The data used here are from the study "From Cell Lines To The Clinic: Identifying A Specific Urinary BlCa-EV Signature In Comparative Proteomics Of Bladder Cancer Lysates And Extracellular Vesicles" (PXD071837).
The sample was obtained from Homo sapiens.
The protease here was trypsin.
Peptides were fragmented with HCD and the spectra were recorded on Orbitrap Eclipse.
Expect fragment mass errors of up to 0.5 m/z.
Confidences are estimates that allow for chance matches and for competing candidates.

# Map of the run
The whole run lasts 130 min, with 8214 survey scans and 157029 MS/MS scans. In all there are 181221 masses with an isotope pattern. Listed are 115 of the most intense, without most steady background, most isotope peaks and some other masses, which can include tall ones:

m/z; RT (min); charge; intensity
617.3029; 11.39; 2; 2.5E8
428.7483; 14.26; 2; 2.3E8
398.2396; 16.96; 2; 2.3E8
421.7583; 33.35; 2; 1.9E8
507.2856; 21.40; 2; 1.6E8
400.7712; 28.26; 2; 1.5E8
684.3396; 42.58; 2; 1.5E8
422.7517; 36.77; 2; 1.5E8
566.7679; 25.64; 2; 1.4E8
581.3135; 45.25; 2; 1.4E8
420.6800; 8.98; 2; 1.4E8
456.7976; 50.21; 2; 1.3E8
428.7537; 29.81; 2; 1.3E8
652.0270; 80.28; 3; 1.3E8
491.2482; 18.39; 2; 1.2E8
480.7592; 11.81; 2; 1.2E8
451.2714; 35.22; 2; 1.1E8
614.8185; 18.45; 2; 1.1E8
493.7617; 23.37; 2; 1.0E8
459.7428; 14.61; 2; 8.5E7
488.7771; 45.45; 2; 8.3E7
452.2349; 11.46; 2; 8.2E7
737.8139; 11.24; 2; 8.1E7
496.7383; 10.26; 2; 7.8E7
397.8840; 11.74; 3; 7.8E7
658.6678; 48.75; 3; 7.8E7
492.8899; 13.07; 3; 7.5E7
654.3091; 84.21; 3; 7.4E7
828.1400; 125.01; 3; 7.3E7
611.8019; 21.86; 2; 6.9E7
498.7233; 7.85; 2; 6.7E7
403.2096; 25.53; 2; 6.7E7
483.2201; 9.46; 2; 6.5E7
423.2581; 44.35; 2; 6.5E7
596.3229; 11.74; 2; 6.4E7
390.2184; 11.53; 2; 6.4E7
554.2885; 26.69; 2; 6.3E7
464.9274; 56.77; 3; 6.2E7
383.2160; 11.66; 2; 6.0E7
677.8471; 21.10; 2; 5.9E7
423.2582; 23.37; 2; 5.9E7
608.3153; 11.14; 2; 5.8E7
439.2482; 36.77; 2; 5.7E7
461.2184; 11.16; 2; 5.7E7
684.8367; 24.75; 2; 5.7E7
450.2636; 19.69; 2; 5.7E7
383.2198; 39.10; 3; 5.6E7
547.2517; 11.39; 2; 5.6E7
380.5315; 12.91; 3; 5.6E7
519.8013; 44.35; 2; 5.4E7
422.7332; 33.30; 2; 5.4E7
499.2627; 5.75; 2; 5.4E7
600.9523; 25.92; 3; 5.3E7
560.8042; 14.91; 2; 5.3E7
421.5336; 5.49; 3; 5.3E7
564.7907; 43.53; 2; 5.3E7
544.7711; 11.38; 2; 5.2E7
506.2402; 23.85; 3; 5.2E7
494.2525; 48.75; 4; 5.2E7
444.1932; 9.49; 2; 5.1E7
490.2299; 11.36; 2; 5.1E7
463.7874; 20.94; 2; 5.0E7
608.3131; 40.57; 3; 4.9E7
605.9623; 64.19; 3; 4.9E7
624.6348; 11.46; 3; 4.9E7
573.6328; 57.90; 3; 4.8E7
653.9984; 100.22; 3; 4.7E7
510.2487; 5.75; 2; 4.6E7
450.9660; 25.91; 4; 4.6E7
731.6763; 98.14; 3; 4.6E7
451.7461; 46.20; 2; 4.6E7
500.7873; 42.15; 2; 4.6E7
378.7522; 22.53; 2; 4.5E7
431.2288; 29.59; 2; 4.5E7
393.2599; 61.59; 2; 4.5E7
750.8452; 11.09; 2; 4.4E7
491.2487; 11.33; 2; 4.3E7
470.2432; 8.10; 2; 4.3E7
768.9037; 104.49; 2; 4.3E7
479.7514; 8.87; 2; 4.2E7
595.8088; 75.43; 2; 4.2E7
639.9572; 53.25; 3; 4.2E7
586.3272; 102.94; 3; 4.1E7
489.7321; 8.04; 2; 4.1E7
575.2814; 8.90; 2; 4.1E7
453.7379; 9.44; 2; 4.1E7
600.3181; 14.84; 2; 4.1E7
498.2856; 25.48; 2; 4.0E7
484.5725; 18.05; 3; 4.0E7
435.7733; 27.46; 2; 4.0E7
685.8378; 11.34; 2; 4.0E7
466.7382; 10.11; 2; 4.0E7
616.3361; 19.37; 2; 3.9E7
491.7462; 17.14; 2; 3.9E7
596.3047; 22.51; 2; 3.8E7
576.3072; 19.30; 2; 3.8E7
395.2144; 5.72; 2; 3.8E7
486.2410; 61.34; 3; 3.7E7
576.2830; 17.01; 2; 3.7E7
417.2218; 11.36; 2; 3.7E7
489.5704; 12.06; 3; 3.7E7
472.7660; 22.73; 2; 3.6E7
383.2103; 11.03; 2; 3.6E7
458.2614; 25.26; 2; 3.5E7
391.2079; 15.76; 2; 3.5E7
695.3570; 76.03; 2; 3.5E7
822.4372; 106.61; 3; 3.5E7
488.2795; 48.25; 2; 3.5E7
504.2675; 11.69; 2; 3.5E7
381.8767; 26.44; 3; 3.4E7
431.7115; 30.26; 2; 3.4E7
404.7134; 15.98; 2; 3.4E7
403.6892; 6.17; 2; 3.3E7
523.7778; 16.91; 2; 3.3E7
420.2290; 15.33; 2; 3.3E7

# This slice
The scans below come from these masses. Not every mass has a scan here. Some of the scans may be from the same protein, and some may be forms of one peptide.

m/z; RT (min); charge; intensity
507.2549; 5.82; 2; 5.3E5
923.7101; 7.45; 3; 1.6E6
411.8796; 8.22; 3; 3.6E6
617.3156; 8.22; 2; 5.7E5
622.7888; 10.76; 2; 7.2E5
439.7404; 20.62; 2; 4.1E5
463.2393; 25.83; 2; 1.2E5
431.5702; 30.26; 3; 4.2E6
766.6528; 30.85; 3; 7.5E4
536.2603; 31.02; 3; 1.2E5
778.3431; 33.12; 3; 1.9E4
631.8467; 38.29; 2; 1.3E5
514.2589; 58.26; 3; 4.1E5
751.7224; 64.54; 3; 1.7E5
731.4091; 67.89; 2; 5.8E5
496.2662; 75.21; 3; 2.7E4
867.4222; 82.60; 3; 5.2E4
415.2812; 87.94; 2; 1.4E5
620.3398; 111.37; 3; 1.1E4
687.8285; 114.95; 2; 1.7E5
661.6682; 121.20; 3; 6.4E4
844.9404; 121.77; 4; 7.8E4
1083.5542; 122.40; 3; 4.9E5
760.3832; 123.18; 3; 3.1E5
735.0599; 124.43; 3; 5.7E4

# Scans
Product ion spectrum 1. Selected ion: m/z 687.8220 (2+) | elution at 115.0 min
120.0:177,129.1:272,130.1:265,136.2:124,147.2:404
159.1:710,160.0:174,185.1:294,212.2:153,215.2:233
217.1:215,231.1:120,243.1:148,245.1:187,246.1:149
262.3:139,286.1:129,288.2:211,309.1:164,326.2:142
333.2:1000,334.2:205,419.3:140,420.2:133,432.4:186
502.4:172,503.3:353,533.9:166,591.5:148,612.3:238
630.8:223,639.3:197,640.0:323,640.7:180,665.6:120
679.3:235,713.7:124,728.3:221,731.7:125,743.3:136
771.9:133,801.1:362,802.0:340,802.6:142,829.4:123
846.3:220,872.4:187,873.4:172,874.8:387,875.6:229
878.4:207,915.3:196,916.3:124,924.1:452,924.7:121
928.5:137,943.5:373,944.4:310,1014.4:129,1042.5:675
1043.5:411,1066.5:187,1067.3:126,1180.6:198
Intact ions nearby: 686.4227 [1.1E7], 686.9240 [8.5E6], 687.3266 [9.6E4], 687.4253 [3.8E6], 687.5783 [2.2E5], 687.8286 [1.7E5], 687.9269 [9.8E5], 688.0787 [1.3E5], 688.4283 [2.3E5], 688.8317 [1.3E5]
Best candidate: PPNTSDMEAVWK
Chance of being right: 99%
Close rivals: none in contention
Identified fragments: y(1)-H2O (129.1), y(1) (147.2), imm W (159.1), b(3) (309.1), y(2) (333.2), y(3) (432.4), y(4) (503.3), y(9)²⁺ (533.9), b(6) (612.3), b(7) (743.3), b(8) (872.4), y(7) (878.4), b(9) (943.5), b(10) (1042.5), b(10) 13C (1043.5), y(9) (1066.5), y(9) 13C (1067.3), y(10) (1180.6)

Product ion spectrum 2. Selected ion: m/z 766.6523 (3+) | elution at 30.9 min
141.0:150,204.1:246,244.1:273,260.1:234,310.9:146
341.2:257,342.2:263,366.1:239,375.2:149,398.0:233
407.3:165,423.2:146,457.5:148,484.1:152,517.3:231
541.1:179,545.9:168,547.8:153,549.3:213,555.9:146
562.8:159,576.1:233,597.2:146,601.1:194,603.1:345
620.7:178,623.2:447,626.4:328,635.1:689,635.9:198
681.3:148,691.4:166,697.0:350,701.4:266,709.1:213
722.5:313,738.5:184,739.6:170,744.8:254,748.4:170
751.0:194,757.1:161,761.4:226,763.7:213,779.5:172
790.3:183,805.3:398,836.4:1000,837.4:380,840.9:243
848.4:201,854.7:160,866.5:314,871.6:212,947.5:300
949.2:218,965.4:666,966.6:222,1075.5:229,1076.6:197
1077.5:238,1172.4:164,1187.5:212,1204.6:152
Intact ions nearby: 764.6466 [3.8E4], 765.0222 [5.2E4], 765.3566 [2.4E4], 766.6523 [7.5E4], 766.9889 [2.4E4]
Best candidate: AGDMGNC[+57.0215]VSGQQQEGGVSEEMK
Chance of being right: 99%
Close rivals: none in contention
Identified fragments: y(3)²⁺ (204.1), b(3) (244.1), y(2)-H2O (260.1), b(4) (375.2), y(3) (407.3), b(12)²⁺ (603.1), y(5) (623.2), y(6) (722.5), y(14)-H2O²⁺ (738.5), y(7)-H2O (761.4), y(7) (779.5), b(8) (805.3), y(8) (836.4), y(8) 13C (837.4), y(9) (965.4), y(9) 13C (966.6), b(11) (1077.5), b(12)-H2O (1187.5), y(11)-NH3 (1204.6)

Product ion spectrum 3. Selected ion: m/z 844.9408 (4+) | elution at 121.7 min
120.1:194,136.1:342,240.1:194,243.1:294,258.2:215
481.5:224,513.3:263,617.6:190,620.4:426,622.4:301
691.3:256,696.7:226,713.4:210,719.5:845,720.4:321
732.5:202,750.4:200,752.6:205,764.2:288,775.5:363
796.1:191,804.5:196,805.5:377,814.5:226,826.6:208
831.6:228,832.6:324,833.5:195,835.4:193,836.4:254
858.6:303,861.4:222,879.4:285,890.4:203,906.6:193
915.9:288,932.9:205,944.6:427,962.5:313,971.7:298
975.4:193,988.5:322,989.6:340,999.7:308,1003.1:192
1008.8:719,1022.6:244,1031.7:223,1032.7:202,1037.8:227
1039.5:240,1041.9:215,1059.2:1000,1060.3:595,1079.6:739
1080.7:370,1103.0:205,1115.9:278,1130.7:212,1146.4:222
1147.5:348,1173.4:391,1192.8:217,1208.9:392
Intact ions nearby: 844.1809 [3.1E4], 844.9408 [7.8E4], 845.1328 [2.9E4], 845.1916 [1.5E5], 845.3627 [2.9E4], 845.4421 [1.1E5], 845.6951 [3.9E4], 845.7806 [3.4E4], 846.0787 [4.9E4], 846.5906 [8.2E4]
Best candidate: KEPPPAVLEADLTEGDLANSHLPSEVLYMLK
Chance of being right: 99%
Close rivals: none in contention
Identified fragments: imm Y (136.1), b(2)-H2O (240.1), b(2) (258.2), b(9)²⁺ (481.5), b(6) (620.4), b(7) (719.5), b(7) 13C (720.4), a(8) (804.5), b(8)-H2O (814.5), b(8) (832.6), b(8) 13C (833.5), y(16)-H2O²⁺ (906.6), y(18)²⁺ (1008.8), y(19)²⁺ (1059.2), y(9) (1079.6), y(9) 13C (1080.7), y(20)²⁺ (1115.9), b(11)-NH3 (1130.7), b(11) (1147.5), y(21)²⁺ (1173.4), y(10) (1192.8), y(22)²⁺ (1208.9)

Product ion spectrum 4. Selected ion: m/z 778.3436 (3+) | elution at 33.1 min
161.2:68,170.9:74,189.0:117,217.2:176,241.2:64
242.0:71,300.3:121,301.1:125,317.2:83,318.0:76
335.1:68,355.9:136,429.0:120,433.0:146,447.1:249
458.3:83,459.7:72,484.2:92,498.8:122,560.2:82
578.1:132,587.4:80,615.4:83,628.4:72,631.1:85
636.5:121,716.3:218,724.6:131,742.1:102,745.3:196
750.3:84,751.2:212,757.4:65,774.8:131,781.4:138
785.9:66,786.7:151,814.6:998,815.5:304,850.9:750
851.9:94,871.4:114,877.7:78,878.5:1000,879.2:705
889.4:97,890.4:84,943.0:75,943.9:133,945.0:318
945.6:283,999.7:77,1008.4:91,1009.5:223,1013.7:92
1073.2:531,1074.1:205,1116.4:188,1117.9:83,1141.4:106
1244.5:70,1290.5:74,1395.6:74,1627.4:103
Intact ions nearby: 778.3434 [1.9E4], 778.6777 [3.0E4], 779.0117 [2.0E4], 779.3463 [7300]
Best candidate: TSEEMGAGAPMREPGSPAESEGR
Chance of being right: 99%
Close rivals: none in contention
Identified fragments: a(2) (161.2), b(2)-H2O (170.9), b(2) (189.0), b(4) (447.1), b(5)-H2O or y(5)-NH3 (560.2), b(5) (578.1), y(6)-NH3 (631.1), y(12)²⁺ (636.5), y(7) (745.3), y(14)²⁺ (750.3), b(15)²⁺ (751.2), y(16)²⁺ (814.6), y(9)-H2O (871.4), y(18)²⁺ (878.5), b(18)²⁺ (879.2), y(9) (889.4), y(19)²⁺ or b(19)²⁺ (943.9), y(20)²⁺ (1008.4), y(21)²⁺ (1073.2), y(22)²⁺ (1116.4)

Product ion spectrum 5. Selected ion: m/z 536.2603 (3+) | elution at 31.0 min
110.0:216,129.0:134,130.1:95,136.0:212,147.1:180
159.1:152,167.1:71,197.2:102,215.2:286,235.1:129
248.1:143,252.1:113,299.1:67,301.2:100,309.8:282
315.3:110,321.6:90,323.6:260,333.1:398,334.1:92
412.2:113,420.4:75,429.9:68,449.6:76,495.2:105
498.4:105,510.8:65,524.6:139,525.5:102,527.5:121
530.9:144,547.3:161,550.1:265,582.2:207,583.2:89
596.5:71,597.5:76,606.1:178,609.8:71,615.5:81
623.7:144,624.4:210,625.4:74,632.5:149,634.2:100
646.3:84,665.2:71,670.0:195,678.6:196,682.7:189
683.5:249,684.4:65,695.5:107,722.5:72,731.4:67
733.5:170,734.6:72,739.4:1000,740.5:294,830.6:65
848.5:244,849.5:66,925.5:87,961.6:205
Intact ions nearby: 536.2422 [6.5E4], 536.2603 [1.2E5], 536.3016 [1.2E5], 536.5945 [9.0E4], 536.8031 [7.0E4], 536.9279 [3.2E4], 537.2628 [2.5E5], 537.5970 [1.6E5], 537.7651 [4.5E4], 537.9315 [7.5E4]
Best candidate: NHC[+57.0215]PHLDSVGEITK
Chance of being right: 99%
Close rivals: none in contention
Identified fragments: imm H (110.0), y(1) (147.1), y(2) (248.1), b(2) (252.1), b(3) (412.2), b(9)²⁺ (530.9), y(5) (547.3), y(10)²⁺ (550.1), b(5) or y(6) (646.3), y(12)²⁺ (678.6), y(7) (733.5), y(7) 13C (734.6), y(8) (848.5), y(8) 13C (849.5), y(9) (961.6)

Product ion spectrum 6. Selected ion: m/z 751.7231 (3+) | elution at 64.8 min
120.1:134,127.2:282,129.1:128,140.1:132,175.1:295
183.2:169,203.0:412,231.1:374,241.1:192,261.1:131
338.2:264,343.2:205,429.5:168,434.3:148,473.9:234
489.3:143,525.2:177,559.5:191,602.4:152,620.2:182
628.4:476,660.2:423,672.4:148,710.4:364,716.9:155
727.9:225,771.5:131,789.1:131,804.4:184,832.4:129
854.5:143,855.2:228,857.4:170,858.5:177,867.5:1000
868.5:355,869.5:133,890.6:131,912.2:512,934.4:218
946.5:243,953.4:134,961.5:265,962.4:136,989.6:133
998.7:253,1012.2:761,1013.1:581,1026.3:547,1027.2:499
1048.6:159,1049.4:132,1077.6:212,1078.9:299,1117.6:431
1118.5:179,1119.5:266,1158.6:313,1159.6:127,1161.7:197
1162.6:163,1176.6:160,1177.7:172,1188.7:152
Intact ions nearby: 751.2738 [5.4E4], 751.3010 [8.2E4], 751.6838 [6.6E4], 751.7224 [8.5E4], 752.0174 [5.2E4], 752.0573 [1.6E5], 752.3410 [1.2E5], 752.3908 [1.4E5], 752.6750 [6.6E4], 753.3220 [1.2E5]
Best candidate: ETPGRPPDPTGAPLPGPTGDPVK
Chance of being right: 80%
Close rivals: none of these (prob. 20%)
Identified fragments: y(1)-H2O (129.1), a(2) (203.0), b(2) (231.1), y(3) (343.2), y(9)²⁺ (434.3), b(6)-H2O (620.2), b(13)-H2O²⁺ (628.4), b(8)-H2O (832.4), y(18)²⁺ (857.4), y(9) (867.5), y(9) 13C (868.5), y(21)²⁺ (1012.2), b(10) (1048.6), y(11) (1077.6), b(12) (1176.6)

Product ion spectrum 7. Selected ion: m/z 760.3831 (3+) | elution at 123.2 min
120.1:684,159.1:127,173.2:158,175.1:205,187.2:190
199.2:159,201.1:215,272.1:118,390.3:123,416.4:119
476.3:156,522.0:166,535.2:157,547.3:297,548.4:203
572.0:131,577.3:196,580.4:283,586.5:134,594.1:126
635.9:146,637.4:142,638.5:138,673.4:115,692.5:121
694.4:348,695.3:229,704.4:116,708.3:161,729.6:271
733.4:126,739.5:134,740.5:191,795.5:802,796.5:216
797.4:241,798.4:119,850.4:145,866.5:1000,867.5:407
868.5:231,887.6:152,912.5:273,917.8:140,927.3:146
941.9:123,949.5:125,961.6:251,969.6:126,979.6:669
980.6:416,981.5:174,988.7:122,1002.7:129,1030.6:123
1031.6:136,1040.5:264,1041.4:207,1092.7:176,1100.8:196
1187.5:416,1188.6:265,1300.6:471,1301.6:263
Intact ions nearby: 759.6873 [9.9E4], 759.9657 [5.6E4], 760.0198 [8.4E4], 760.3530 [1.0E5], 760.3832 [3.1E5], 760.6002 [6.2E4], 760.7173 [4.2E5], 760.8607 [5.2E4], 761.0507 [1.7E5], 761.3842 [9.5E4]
Best candidate: AEAMSGHIDQFLIATFMQLR
Chance of being right: 99%
Close rivals: none in contention
Identified fragments: imm F (120.1), a(2) (173.2), y(1) (175.1), b(2) (201.1), b(3) (272.1), y(3) (416.4), y(4) (547.3), y(5) (694.4), y(6) (795.5), y(6) 13C (796.5), b(8) (797.4), y(7) (866.5), y(7) 13C (867.5), b(9) (912.5), y(8) (979.6), y(8) 13C (980.6), y(9) (1092.7), b(11) (1187.5), b(11) 13C (1188.6), b(12) (1300.6), b(12) 13C (1301.6)

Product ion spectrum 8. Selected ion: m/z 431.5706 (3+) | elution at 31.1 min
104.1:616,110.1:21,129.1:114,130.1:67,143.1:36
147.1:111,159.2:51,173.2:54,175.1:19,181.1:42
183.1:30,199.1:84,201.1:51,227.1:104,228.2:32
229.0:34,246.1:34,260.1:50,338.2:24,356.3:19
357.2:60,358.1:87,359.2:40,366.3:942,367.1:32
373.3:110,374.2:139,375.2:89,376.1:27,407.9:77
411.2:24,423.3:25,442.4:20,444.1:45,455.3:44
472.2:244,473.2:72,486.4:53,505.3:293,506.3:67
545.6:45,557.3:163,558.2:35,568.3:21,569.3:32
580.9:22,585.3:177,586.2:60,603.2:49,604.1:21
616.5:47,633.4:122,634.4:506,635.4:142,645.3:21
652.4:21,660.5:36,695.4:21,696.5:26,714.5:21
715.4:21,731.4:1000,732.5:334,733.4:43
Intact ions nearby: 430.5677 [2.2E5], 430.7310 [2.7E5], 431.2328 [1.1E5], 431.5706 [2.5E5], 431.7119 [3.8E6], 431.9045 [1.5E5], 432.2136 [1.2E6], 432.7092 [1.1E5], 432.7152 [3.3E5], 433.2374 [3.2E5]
Best candidate: ATLPHPGGSTNLK
Chance of being right: 50%
Close rivals: none of these (prob. 50%)
Identified fragments: imm H (110.1), y(1)-H2O (129.1), y(1) (147.1), b(2) (173.2), y(2) (260.1), y(3)-H2O (356.3), b(8)²⁺ (366.3), y(3) (374.2), b(8) (731.4), b(8) 13C (732.5)

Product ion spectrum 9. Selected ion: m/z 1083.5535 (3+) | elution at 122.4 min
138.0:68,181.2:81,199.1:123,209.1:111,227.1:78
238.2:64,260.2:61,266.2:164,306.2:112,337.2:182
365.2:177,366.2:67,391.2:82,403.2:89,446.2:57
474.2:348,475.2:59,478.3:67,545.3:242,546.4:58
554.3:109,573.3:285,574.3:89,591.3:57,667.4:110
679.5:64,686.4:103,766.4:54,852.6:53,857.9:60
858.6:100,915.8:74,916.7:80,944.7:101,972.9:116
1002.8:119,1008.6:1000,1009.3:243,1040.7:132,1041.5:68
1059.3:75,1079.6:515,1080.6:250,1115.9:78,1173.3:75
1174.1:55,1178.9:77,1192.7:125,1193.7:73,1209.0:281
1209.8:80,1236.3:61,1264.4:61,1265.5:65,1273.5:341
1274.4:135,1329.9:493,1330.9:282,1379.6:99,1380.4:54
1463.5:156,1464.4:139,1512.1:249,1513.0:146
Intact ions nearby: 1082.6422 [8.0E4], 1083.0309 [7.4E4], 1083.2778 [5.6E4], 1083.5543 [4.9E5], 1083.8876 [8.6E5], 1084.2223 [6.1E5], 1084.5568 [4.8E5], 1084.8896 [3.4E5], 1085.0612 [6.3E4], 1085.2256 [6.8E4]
Relative to scan 3, the neutral mass is about 128.10 Da lighter. Shared peaks include that scan's y(9), y(10), y(18)²⁺, y(19)²⁺, y(20)²⁺, y(21)²⁺ and y(22)²⁺. Moved by the same mass: that scan's b(7) to 591.3 (b(6) here).
Best candidate: EPPPAVLEADLTEGDLANSHLPSEVLYMLK
Chance of being right: 99%
Close rivals: none in contention
Identified fragments: a(2) (199.1), b(2)-H2O (209.1), b(2) (227.1), y(2) (260.2), b(3)-H2O (306.2), y(3) (391.2), b(4)-H2O (403.2), b(5)-H2O (474.2), b(5)-H2O 13C (475.2), y(4) (554.3), b(6)-H2O (573.3), b(6)-H2O 13C (574.3), b(6) (591.3), y(5) (667.4), b(7)-H2O (686.4), y(6) (766.4), y(15)²⁺ (857.9), y(16)²⁺ (915.8), y(18)²⁺ (1008.6), y(29)³⁺ (1040.7), y(19)²⁺ (1059.3), y(9) (1079.6), y(9) 13C (1080.6), y(20)²⁺ (1115.9), y(21)²⁺ (1173.3), y(10) (1192.7), y(10) 13C (1193.7), y(22)²⁺ (1209.0), y(23)-H2O²⁺ (1264.4), y(23)²⁺ (1273.5), y(24)²⁺ or y(11) (1329.9), y(25)²⁺ (1379.6), y(27)²⁺ (1463.5), y(28)²⁺ (1512.1)

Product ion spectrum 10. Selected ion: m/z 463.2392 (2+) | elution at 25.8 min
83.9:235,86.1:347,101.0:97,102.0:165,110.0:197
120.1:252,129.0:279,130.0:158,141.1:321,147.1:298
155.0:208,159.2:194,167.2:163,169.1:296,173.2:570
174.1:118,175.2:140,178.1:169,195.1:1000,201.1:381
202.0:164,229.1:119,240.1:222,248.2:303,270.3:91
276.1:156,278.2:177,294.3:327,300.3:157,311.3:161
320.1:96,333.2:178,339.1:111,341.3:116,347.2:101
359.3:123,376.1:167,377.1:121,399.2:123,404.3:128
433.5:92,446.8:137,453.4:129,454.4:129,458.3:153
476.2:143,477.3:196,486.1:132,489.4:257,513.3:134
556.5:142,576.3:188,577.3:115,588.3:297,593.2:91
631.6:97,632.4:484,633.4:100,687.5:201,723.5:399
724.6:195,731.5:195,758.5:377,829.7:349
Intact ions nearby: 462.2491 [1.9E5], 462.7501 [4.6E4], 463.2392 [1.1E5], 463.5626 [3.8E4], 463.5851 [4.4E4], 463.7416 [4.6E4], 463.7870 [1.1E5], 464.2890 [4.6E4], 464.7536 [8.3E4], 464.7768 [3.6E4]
Best candidate: GHVPMAWK
Chance of being right: 99%
Close rivals: none in contention
Identified fragments: imm H (110.0), y(1) (147.1), imm W (159.2), a(2) (167.2), b(2) (195.1), b(3)-H2O (276.1), b(3) (294.3), y(2) (333.2), y(3) (404.3), y(5) (632.4), y(5) 13C (633.4), y(6) (731.5)

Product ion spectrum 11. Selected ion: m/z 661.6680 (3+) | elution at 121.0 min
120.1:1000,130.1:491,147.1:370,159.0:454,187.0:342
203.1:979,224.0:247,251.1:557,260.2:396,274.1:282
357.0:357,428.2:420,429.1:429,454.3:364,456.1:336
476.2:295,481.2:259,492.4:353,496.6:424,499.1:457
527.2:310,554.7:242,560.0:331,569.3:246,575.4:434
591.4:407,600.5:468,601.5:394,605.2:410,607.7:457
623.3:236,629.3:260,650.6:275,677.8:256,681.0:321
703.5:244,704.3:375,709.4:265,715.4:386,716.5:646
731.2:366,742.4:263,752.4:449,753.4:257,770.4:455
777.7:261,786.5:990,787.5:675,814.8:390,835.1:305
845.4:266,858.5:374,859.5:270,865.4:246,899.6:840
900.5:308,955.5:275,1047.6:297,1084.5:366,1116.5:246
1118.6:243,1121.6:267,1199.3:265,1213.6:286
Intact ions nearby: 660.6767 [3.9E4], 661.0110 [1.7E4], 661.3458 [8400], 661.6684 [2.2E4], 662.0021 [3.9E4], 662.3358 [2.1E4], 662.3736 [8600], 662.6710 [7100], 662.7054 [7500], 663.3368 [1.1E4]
Best candidate: FMWGTFPGC[+57.0215]LADQLVLK
Chance of being right: 99%
Close rivals: none in contention
Identified fragments: imm F (120.1), y(1) (147.1), imm W (159.0), a(2) (251.1), y(2) (260.2), y(5) (600.5), y(11)²⁺ (607.7), b(5) (623.3), y(12)²⁺ (681.0), y(6) (715.4), y(13)²⁺ (731.2), a(6) (742.4), b(6) (770.4), y(7) (786.5), y(8) (899.6), y(8) 13C (900.5), b(9) (1084.5), y(10) (1116.5), y(11) (1213.6)

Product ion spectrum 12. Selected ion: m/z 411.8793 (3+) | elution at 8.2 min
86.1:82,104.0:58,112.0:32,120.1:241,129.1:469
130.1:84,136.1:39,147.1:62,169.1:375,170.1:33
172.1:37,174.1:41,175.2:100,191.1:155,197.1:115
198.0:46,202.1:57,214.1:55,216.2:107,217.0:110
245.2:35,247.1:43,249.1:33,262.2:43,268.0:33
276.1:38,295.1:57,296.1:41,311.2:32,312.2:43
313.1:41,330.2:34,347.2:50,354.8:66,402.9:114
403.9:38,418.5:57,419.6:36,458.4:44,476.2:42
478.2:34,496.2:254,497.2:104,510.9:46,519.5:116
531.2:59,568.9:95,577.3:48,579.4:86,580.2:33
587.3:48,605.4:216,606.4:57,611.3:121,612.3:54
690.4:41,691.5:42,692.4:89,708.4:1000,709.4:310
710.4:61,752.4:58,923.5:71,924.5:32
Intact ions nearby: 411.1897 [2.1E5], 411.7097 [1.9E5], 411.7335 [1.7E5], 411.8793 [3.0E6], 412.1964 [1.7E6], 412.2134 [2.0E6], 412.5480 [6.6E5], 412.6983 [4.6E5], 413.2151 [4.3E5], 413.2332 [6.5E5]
Best candidate: PVNSKPDSAYR
Chance of being right: 99%
Close rivals: none in contention
Identified fragments: imm Y (136.1), a(2) (169.1), y(1) (175.2), b(2) (197.1), b(3) (311.2), y(6)²⁺ (354.8), y(4)-H2O (478.2), y(4) (496.2), y(4) 13C (497.2), y(9)²⁺ (519.5), y(10)²⁺ (568.9), b(6)-H2O (605.4), y(5) (611.3), y(5) 13C (612.3), y(6)-H2O (690.4), y(6) (708.4), y(6) 13C (709.4), y(8) (923.5), y(8) 13C (924.5)

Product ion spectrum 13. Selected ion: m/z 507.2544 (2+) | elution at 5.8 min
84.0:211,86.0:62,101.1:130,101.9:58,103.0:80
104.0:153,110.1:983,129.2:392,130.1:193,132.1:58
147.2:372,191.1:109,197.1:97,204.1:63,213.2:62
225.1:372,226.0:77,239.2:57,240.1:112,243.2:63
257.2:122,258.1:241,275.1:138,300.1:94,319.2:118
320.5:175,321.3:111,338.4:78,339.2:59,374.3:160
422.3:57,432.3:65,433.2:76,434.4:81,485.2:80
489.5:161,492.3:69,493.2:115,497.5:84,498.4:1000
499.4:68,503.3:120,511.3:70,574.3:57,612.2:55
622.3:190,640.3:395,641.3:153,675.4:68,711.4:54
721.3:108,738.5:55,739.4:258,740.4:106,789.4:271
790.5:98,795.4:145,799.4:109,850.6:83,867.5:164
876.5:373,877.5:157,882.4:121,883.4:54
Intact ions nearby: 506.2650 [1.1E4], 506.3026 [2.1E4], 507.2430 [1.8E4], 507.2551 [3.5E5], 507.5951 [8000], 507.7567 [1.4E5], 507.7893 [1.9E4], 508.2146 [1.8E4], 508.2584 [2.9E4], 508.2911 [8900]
Best candidate: HSGASAEVQK
Chance of being right: 99%
Close rivals: none in contention
Identified fragments: y(1)-H2O (129.2), y(1) (147.2), a(2) (197.1), b(2) (225.1), y(2)-H2O (257.2), y(2)-NH3 (258.1), y(2) (275.1), y(3) (374.3), b(5)-H2O (422.3), b(9)²⁺ (434.4), b(6)-H2O (493.2), precursor-H2O²⁺ (498.4), y(4) (503.3), b(6) (511.3), y(5) (574.3), a(7) (612.2), b(7)-H2O (622.3), b(7) (640.3), b(7) 13C (641.3), a(8) (711.4), b(8)-H2O (721.3), b(8) (739.4), b(8) 13C (740.4), y(8) (789.4), y(8) 13C (790.5), b(9) (867.5), y(9) (876.5), y(9) 13C (877.5)

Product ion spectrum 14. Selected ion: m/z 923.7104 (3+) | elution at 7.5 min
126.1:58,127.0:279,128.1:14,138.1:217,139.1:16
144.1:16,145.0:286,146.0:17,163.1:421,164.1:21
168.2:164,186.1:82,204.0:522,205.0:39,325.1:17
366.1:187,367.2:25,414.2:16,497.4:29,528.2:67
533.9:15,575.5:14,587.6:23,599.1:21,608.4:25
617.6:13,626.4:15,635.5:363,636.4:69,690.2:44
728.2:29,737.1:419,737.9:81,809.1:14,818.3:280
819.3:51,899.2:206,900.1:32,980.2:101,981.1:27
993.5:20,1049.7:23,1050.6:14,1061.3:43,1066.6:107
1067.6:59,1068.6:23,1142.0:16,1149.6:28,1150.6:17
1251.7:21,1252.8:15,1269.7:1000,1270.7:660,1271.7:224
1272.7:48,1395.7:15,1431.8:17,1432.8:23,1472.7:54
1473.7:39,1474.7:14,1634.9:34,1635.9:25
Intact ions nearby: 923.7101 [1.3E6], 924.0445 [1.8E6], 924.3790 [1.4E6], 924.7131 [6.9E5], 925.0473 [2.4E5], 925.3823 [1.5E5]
Best candidate: no reliable match

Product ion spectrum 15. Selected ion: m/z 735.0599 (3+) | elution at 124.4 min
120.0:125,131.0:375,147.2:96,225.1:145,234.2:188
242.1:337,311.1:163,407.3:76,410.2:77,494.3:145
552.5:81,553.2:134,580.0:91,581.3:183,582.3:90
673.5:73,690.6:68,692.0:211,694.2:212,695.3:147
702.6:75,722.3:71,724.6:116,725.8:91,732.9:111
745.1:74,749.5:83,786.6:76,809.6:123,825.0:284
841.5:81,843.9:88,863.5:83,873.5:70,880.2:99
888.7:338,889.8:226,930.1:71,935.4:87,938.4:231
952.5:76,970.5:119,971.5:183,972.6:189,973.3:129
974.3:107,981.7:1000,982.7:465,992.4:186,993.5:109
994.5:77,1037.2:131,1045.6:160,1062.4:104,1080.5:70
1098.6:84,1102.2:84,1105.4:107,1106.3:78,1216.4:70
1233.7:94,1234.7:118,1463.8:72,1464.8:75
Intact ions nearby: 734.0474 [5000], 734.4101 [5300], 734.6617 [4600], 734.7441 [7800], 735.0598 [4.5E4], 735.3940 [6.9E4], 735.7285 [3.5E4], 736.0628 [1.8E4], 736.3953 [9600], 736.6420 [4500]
Best candidate: unassigned

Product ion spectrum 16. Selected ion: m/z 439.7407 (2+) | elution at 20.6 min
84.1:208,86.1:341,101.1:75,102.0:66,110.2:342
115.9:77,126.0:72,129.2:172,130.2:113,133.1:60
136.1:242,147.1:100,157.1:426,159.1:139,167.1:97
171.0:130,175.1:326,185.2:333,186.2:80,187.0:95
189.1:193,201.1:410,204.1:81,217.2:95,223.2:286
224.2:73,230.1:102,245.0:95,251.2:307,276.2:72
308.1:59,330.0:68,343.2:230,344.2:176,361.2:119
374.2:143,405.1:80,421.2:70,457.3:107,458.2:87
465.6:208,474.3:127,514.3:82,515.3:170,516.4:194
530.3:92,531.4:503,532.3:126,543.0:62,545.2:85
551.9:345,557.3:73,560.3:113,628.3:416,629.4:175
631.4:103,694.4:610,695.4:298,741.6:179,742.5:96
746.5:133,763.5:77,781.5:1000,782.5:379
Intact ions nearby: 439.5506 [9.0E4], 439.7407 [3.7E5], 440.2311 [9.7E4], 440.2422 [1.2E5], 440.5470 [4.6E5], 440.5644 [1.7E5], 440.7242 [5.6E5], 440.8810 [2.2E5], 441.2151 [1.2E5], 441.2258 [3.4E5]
Best candidate: PSYGLVSR
Chance of being right: 99%
Close rivals: none in contention
Identified fragments: imm L/I (86.1), imm Y (136.1), a(2) (157.1), b(2)-H2O (167.1), y(1) (175.1), b(2) (185.2), b(3)-H2O (330.0), y(3)-H2O (343.2), y(3) (361.2), b(4) (405.1), y(4)-NH3 (457.3), y(4) (474.3), y(5)-NH3 (514.3), y(5) (531.4), y(5) 13C (532.3), y(6) (694.4), y(6) 13C (695.4), y(7)-H2O (763.5), y(7) (781.5), y(7) 13C (782.5)

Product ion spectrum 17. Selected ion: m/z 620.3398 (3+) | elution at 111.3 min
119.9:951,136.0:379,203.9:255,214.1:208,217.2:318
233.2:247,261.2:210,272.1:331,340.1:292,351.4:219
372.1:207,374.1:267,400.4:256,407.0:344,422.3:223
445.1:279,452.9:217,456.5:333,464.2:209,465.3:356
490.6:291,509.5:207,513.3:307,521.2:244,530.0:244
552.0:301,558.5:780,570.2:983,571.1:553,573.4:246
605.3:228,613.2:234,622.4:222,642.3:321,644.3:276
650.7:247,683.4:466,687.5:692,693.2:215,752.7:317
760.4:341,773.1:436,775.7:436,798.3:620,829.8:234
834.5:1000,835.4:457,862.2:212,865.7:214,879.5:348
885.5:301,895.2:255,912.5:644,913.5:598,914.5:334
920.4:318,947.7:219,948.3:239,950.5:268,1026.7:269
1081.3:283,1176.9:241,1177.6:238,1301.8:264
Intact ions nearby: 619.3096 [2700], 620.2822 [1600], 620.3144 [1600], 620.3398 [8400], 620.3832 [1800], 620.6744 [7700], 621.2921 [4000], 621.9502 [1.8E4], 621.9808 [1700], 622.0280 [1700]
Best candidate: DRANLIN[+0.9840]NIFELAGLGK
Chance of being right: 90%
Close rivals: none in contention
Identified fragments: imm F (119.9), b(2) (272.1), y(4) (374.1), b(9)²⁺ (513.3), y(6) (558.5), b(5) (570.2), b(6) (683.4), y(7) (687.5), b(7) (798.3), y(8) (834.5), y(8) 13C (835.4), b(8) (912.5), y(9) (947.7)

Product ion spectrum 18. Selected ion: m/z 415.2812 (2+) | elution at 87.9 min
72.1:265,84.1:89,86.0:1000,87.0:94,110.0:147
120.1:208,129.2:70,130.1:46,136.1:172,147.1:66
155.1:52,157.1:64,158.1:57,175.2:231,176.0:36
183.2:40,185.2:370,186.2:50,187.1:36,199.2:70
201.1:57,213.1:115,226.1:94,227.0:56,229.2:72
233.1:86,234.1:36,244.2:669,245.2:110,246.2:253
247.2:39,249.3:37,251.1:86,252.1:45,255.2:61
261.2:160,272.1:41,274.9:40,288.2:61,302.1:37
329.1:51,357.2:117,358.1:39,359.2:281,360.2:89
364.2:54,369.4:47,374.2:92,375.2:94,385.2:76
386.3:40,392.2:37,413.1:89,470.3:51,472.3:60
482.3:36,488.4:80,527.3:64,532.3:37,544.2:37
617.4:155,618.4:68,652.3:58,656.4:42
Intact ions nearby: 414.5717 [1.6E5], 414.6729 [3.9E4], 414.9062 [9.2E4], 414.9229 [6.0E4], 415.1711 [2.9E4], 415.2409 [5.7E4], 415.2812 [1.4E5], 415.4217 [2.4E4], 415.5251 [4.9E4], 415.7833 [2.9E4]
Best candidate: VLFLIPK
Chance of being right: 99%
Close rivals: none in contention
Identified fragments: imm L/I (86.0), imm F (120.1), y(1)-H2O (129.2), y(1) (147.1), a(2) (185.2), b(2) (213.1), y(2)-H2O (226.1), y(2) (244.2), y(3) (357.2), y(3) 13C (358.1), b(3) (360.2), y(4) (470.3), y(5) (617.4), y(5) 13C (618.4)

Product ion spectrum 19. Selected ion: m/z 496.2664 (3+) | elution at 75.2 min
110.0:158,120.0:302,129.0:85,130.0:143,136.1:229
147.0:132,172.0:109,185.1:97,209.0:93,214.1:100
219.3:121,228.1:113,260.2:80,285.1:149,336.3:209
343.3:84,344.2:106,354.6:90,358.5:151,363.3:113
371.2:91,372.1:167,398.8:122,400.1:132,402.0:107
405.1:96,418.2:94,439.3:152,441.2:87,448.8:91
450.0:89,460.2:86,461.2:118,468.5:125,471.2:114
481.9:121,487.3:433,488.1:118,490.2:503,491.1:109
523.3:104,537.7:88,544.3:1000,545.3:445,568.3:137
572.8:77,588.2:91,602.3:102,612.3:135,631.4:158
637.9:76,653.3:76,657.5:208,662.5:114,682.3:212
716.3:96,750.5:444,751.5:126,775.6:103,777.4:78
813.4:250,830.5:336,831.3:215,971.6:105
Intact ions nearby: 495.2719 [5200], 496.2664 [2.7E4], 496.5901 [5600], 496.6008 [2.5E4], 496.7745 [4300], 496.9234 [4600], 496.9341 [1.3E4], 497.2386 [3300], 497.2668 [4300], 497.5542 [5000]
Best candidate: YVHAMNNLGNILK
Chance of being right: 99%
Close rivals: none in contention
Identified fragments: imm H (110.0), imm Y (136.1), y(1) (147.0), y(2) (260.2), b(6)²⁺ (358.5), a(3) (372.1), b(3) (400.1), b(4) (471.2), y(4) (487.3), y(4) 13C (488.1), precursor-H2O³⁺ (490.2), y(5) (544.3), y(5) 13C (545.3), b(5) (602.3), y(12)-H2O²⁺ (653.3), y(6) (657.5), y(12)²⁺ (662.5), b(6) (716.3), b(7) (830.5), b(7) 13C (831.3)

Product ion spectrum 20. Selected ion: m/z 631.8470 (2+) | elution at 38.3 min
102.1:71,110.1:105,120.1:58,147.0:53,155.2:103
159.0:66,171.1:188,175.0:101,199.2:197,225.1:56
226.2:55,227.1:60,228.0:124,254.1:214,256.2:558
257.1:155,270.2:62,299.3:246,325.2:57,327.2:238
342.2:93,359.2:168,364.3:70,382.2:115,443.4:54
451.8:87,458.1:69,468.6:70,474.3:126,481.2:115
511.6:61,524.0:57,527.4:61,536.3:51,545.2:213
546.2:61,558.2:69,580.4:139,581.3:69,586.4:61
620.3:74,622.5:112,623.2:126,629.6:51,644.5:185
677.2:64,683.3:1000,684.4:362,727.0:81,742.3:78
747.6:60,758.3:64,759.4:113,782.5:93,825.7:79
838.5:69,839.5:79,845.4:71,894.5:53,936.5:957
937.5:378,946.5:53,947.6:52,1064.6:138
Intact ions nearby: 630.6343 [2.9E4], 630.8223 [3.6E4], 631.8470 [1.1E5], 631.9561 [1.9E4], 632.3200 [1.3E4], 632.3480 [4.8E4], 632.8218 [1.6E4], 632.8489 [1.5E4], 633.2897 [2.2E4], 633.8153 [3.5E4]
Best candidate: VVGAPGVPGAPGER
Chance of being right: 99%
Close rivals: none in contention
Identified fragments: a(2) (171.1), y(1) (175.0), b(2) (199.2), a(3) (228.0), b(3) (256.2), a(4) (299.3), b(4) (327.2), y(7)²⁺ (342.2), y(4) (458.1), b(6) (481.2), b(7) (580.4), b(7) 13C (581.3), y(6) (586.4), precursor-H2O²⁺ (623.2), y(7) (683.3), y(7) 13C (684.4), y(8) (782.5), y(9) (839.5), y(10) (936.5), y(10) 13C (937.5), y(12) (1064.6)

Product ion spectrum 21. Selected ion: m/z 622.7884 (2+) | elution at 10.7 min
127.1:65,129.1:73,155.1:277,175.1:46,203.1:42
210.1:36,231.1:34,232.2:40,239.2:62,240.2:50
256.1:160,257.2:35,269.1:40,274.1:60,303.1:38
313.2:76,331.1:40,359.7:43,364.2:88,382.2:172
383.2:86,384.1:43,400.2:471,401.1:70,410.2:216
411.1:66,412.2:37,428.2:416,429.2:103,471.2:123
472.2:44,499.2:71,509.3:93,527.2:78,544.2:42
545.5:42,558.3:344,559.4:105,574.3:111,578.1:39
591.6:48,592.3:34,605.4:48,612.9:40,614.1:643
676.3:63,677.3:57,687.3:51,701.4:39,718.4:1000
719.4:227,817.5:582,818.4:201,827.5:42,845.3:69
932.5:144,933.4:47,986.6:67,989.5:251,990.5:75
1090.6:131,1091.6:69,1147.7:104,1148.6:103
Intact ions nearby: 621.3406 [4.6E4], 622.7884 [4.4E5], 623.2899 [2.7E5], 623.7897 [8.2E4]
Best candidate: PGTGDVC[+57.0215]SAPAGR
Chance of being right: 99%
Close rivals: none in contention
Identified fragments: a(2) (127.1), b(2) (155.1), y(1) (175.1), y(2) (232.2), b(3) (256.1), y(3) (303.1), b(4) (313.2), y(7)²⁺ (359.7), y(4)-H2O (382.2), y(4) (400.2), y(4) 13C (401.1), b(5)-H2O (410.2), b(5)-H2O 13C (411.1), b(5) (428.2), b(5) 13C (429.2), y(5) (471.2), y(5) 13C (472.2), b(6)-H2O (509.3), b(6) (527.2), y(6) (558.3), y(6) 13C (559.4), y(12)²⁺ (574.3), precursor-H2O²⁺ (614.1), b(7) (687.3), y(7)-NH3 (701.4), y(7) (718.4), y(7) 13C (719.4), y(8) (817.5), y(8) 13C (818.4), b(9)-H2O (827.5), b(9) (845.3), y(9) (932.5), y(9) 13C (933.4), y(10) (989.5), y(10) 13C (990.5), y(11) (1090.6), y(11) 13C (1091.6), y(12) (1147.7)

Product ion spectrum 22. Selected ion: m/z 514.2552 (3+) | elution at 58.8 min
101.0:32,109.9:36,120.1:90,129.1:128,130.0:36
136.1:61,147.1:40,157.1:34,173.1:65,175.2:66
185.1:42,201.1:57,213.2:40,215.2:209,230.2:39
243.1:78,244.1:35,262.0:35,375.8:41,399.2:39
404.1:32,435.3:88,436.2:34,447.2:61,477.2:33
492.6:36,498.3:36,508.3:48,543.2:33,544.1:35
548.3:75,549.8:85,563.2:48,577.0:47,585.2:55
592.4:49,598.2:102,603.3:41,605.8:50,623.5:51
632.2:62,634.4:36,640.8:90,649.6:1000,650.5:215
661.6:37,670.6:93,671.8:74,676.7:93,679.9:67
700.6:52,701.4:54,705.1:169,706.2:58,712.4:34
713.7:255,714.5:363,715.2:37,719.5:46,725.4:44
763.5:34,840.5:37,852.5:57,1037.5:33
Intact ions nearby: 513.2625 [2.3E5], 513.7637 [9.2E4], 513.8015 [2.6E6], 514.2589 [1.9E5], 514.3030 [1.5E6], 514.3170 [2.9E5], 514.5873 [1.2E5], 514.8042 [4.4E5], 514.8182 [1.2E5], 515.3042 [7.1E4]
Best candidate: EAGDEFELRYRR
Chance of being right: 99%
Close rivals: none in contention
Identified fragments: imm F (120.1), imm Y (136.1), a(2) (173.1), y(1) (175.2), b(2) (201.1), a(3) (230.2), b(10)²⁺ (605.8), b(6) (649.6), y(10)²⁺ (670.6), y(5) (763.5)

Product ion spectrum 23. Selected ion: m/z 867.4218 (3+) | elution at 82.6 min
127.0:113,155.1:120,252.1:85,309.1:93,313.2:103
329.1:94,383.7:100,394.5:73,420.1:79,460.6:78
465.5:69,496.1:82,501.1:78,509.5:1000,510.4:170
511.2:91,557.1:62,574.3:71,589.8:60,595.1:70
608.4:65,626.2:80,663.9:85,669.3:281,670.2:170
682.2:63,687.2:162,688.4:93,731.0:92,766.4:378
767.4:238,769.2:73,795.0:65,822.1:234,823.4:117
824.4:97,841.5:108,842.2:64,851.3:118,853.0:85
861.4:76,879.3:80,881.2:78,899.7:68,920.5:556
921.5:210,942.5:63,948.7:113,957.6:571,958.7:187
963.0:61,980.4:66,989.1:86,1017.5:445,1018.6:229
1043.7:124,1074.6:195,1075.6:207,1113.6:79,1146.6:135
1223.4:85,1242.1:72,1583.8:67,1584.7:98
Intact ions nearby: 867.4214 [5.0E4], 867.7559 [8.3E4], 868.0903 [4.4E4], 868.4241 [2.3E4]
Best candidate: GTPGIGGFPGPSGNDGSAGPPGPPGSVGPR
Chance of being right: 90%
Close rivals: none in contention
Identified fragments: b(4) (313.2), y(3) (329.1), y(8)²⁺ (383.7), y(11)²⁺ (509.5), y(7) (669.3), b(8) (687.2), b(8) 13C (688.4), y(8) (766.4), y(8) 13C (767.4), y(9) (823.4), b(10) (841.5), precursor-H2O³⁺ (861.4), y(10) (920.5), y(10) 13C (921.5), y(22)-H2O²⁺ (948.7), y(22)²⁺ (957.6), y(11) (1017.5), y(11) 13C (1018.6), b(25)²⁺ (1043.7), y(12) (1074.6), b(19) (1583.8)

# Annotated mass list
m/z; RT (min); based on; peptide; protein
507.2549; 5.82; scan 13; HSGASAEVQK; DNAJC7
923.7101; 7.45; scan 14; unknown; -
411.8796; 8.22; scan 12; PVNSKPDSAYR; ACSL3
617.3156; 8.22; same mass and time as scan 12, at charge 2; PVNSKPDSAYR; ACSL3
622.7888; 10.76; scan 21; PGTGDVC[+57.0215]SAPAGR; RFTN1
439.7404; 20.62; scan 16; PSYGLVSR; QRSL1
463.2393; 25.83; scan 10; GHVPMAWK; TYK2
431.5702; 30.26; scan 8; ATLPHPGGSTNLK (uncertain); STK24, if the peptide is right
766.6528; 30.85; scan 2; AGDMGNC[+57.0215]VSGQQQEGGVSEEMK; RFTN1
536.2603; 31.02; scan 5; NHC[+57.0215]PHLDSVGEITK; USP33
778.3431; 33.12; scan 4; TSEEMGAGAPMREPGSPAESEGR; SPPL2B
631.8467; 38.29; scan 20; VVGAPGVPGAPGER; COL7A1
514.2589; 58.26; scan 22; EAGDEFELRYRR; BCL2L1
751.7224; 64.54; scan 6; ETPGRPPDPTGAPLPGPTGDPVK (uncertain); PNPLA6, if the peptide is right
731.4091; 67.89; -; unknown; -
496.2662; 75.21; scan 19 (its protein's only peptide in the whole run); YVHAMNNLGNILK; TMTC4 (rests on one peptide)
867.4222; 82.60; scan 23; GTPGIGGFPGPSGNDGSAGPPGPPGSVGPR; COL7A1
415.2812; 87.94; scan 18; VLFLIPK; STK24 (or a close relative)
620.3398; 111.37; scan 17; DRANLIN[+0.9840]NIFELAGLGK; LNPEP
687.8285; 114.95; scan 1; PPNTSDMEAVWK; VAPA
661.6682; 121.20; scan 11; FMWGTFPGC[+57.0215]LADQLVLK; MRPS24
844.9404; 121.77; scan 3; KEPPPAVLEADLTEGDLANSHLPSEVLYMLK; PNPLA6
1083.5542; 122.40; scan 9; EPPPAVLEADLTEGDLANSHLPSEVLYMLK; PNPLA6
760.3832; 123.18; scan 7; AEAMSGHIDQFLIATFMQLR; CKAP5
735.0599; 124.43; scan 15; unknown; -

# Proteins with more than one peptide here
- Scans 2 and 21: 2 peptides of Raftlin (RFTN1, Q14699). These scans cover residues 205-217 and 488-509 of its 578 residues.
- Scans 3 and 9: 2 peptides of Patatin-like phospholipase domain-containing protein 6 (PNPLA6, Q8IY17). These scans cover residues 161-191 of its 1375 residues. Scan 6 may belong here too.
- Scans 20 and 23: 2 peptides of Collagen alpha-1(VII) chain (COL7A1, Q02388). These scans cover residues 2704-2733 and 2752-2765 of its 2944 residues.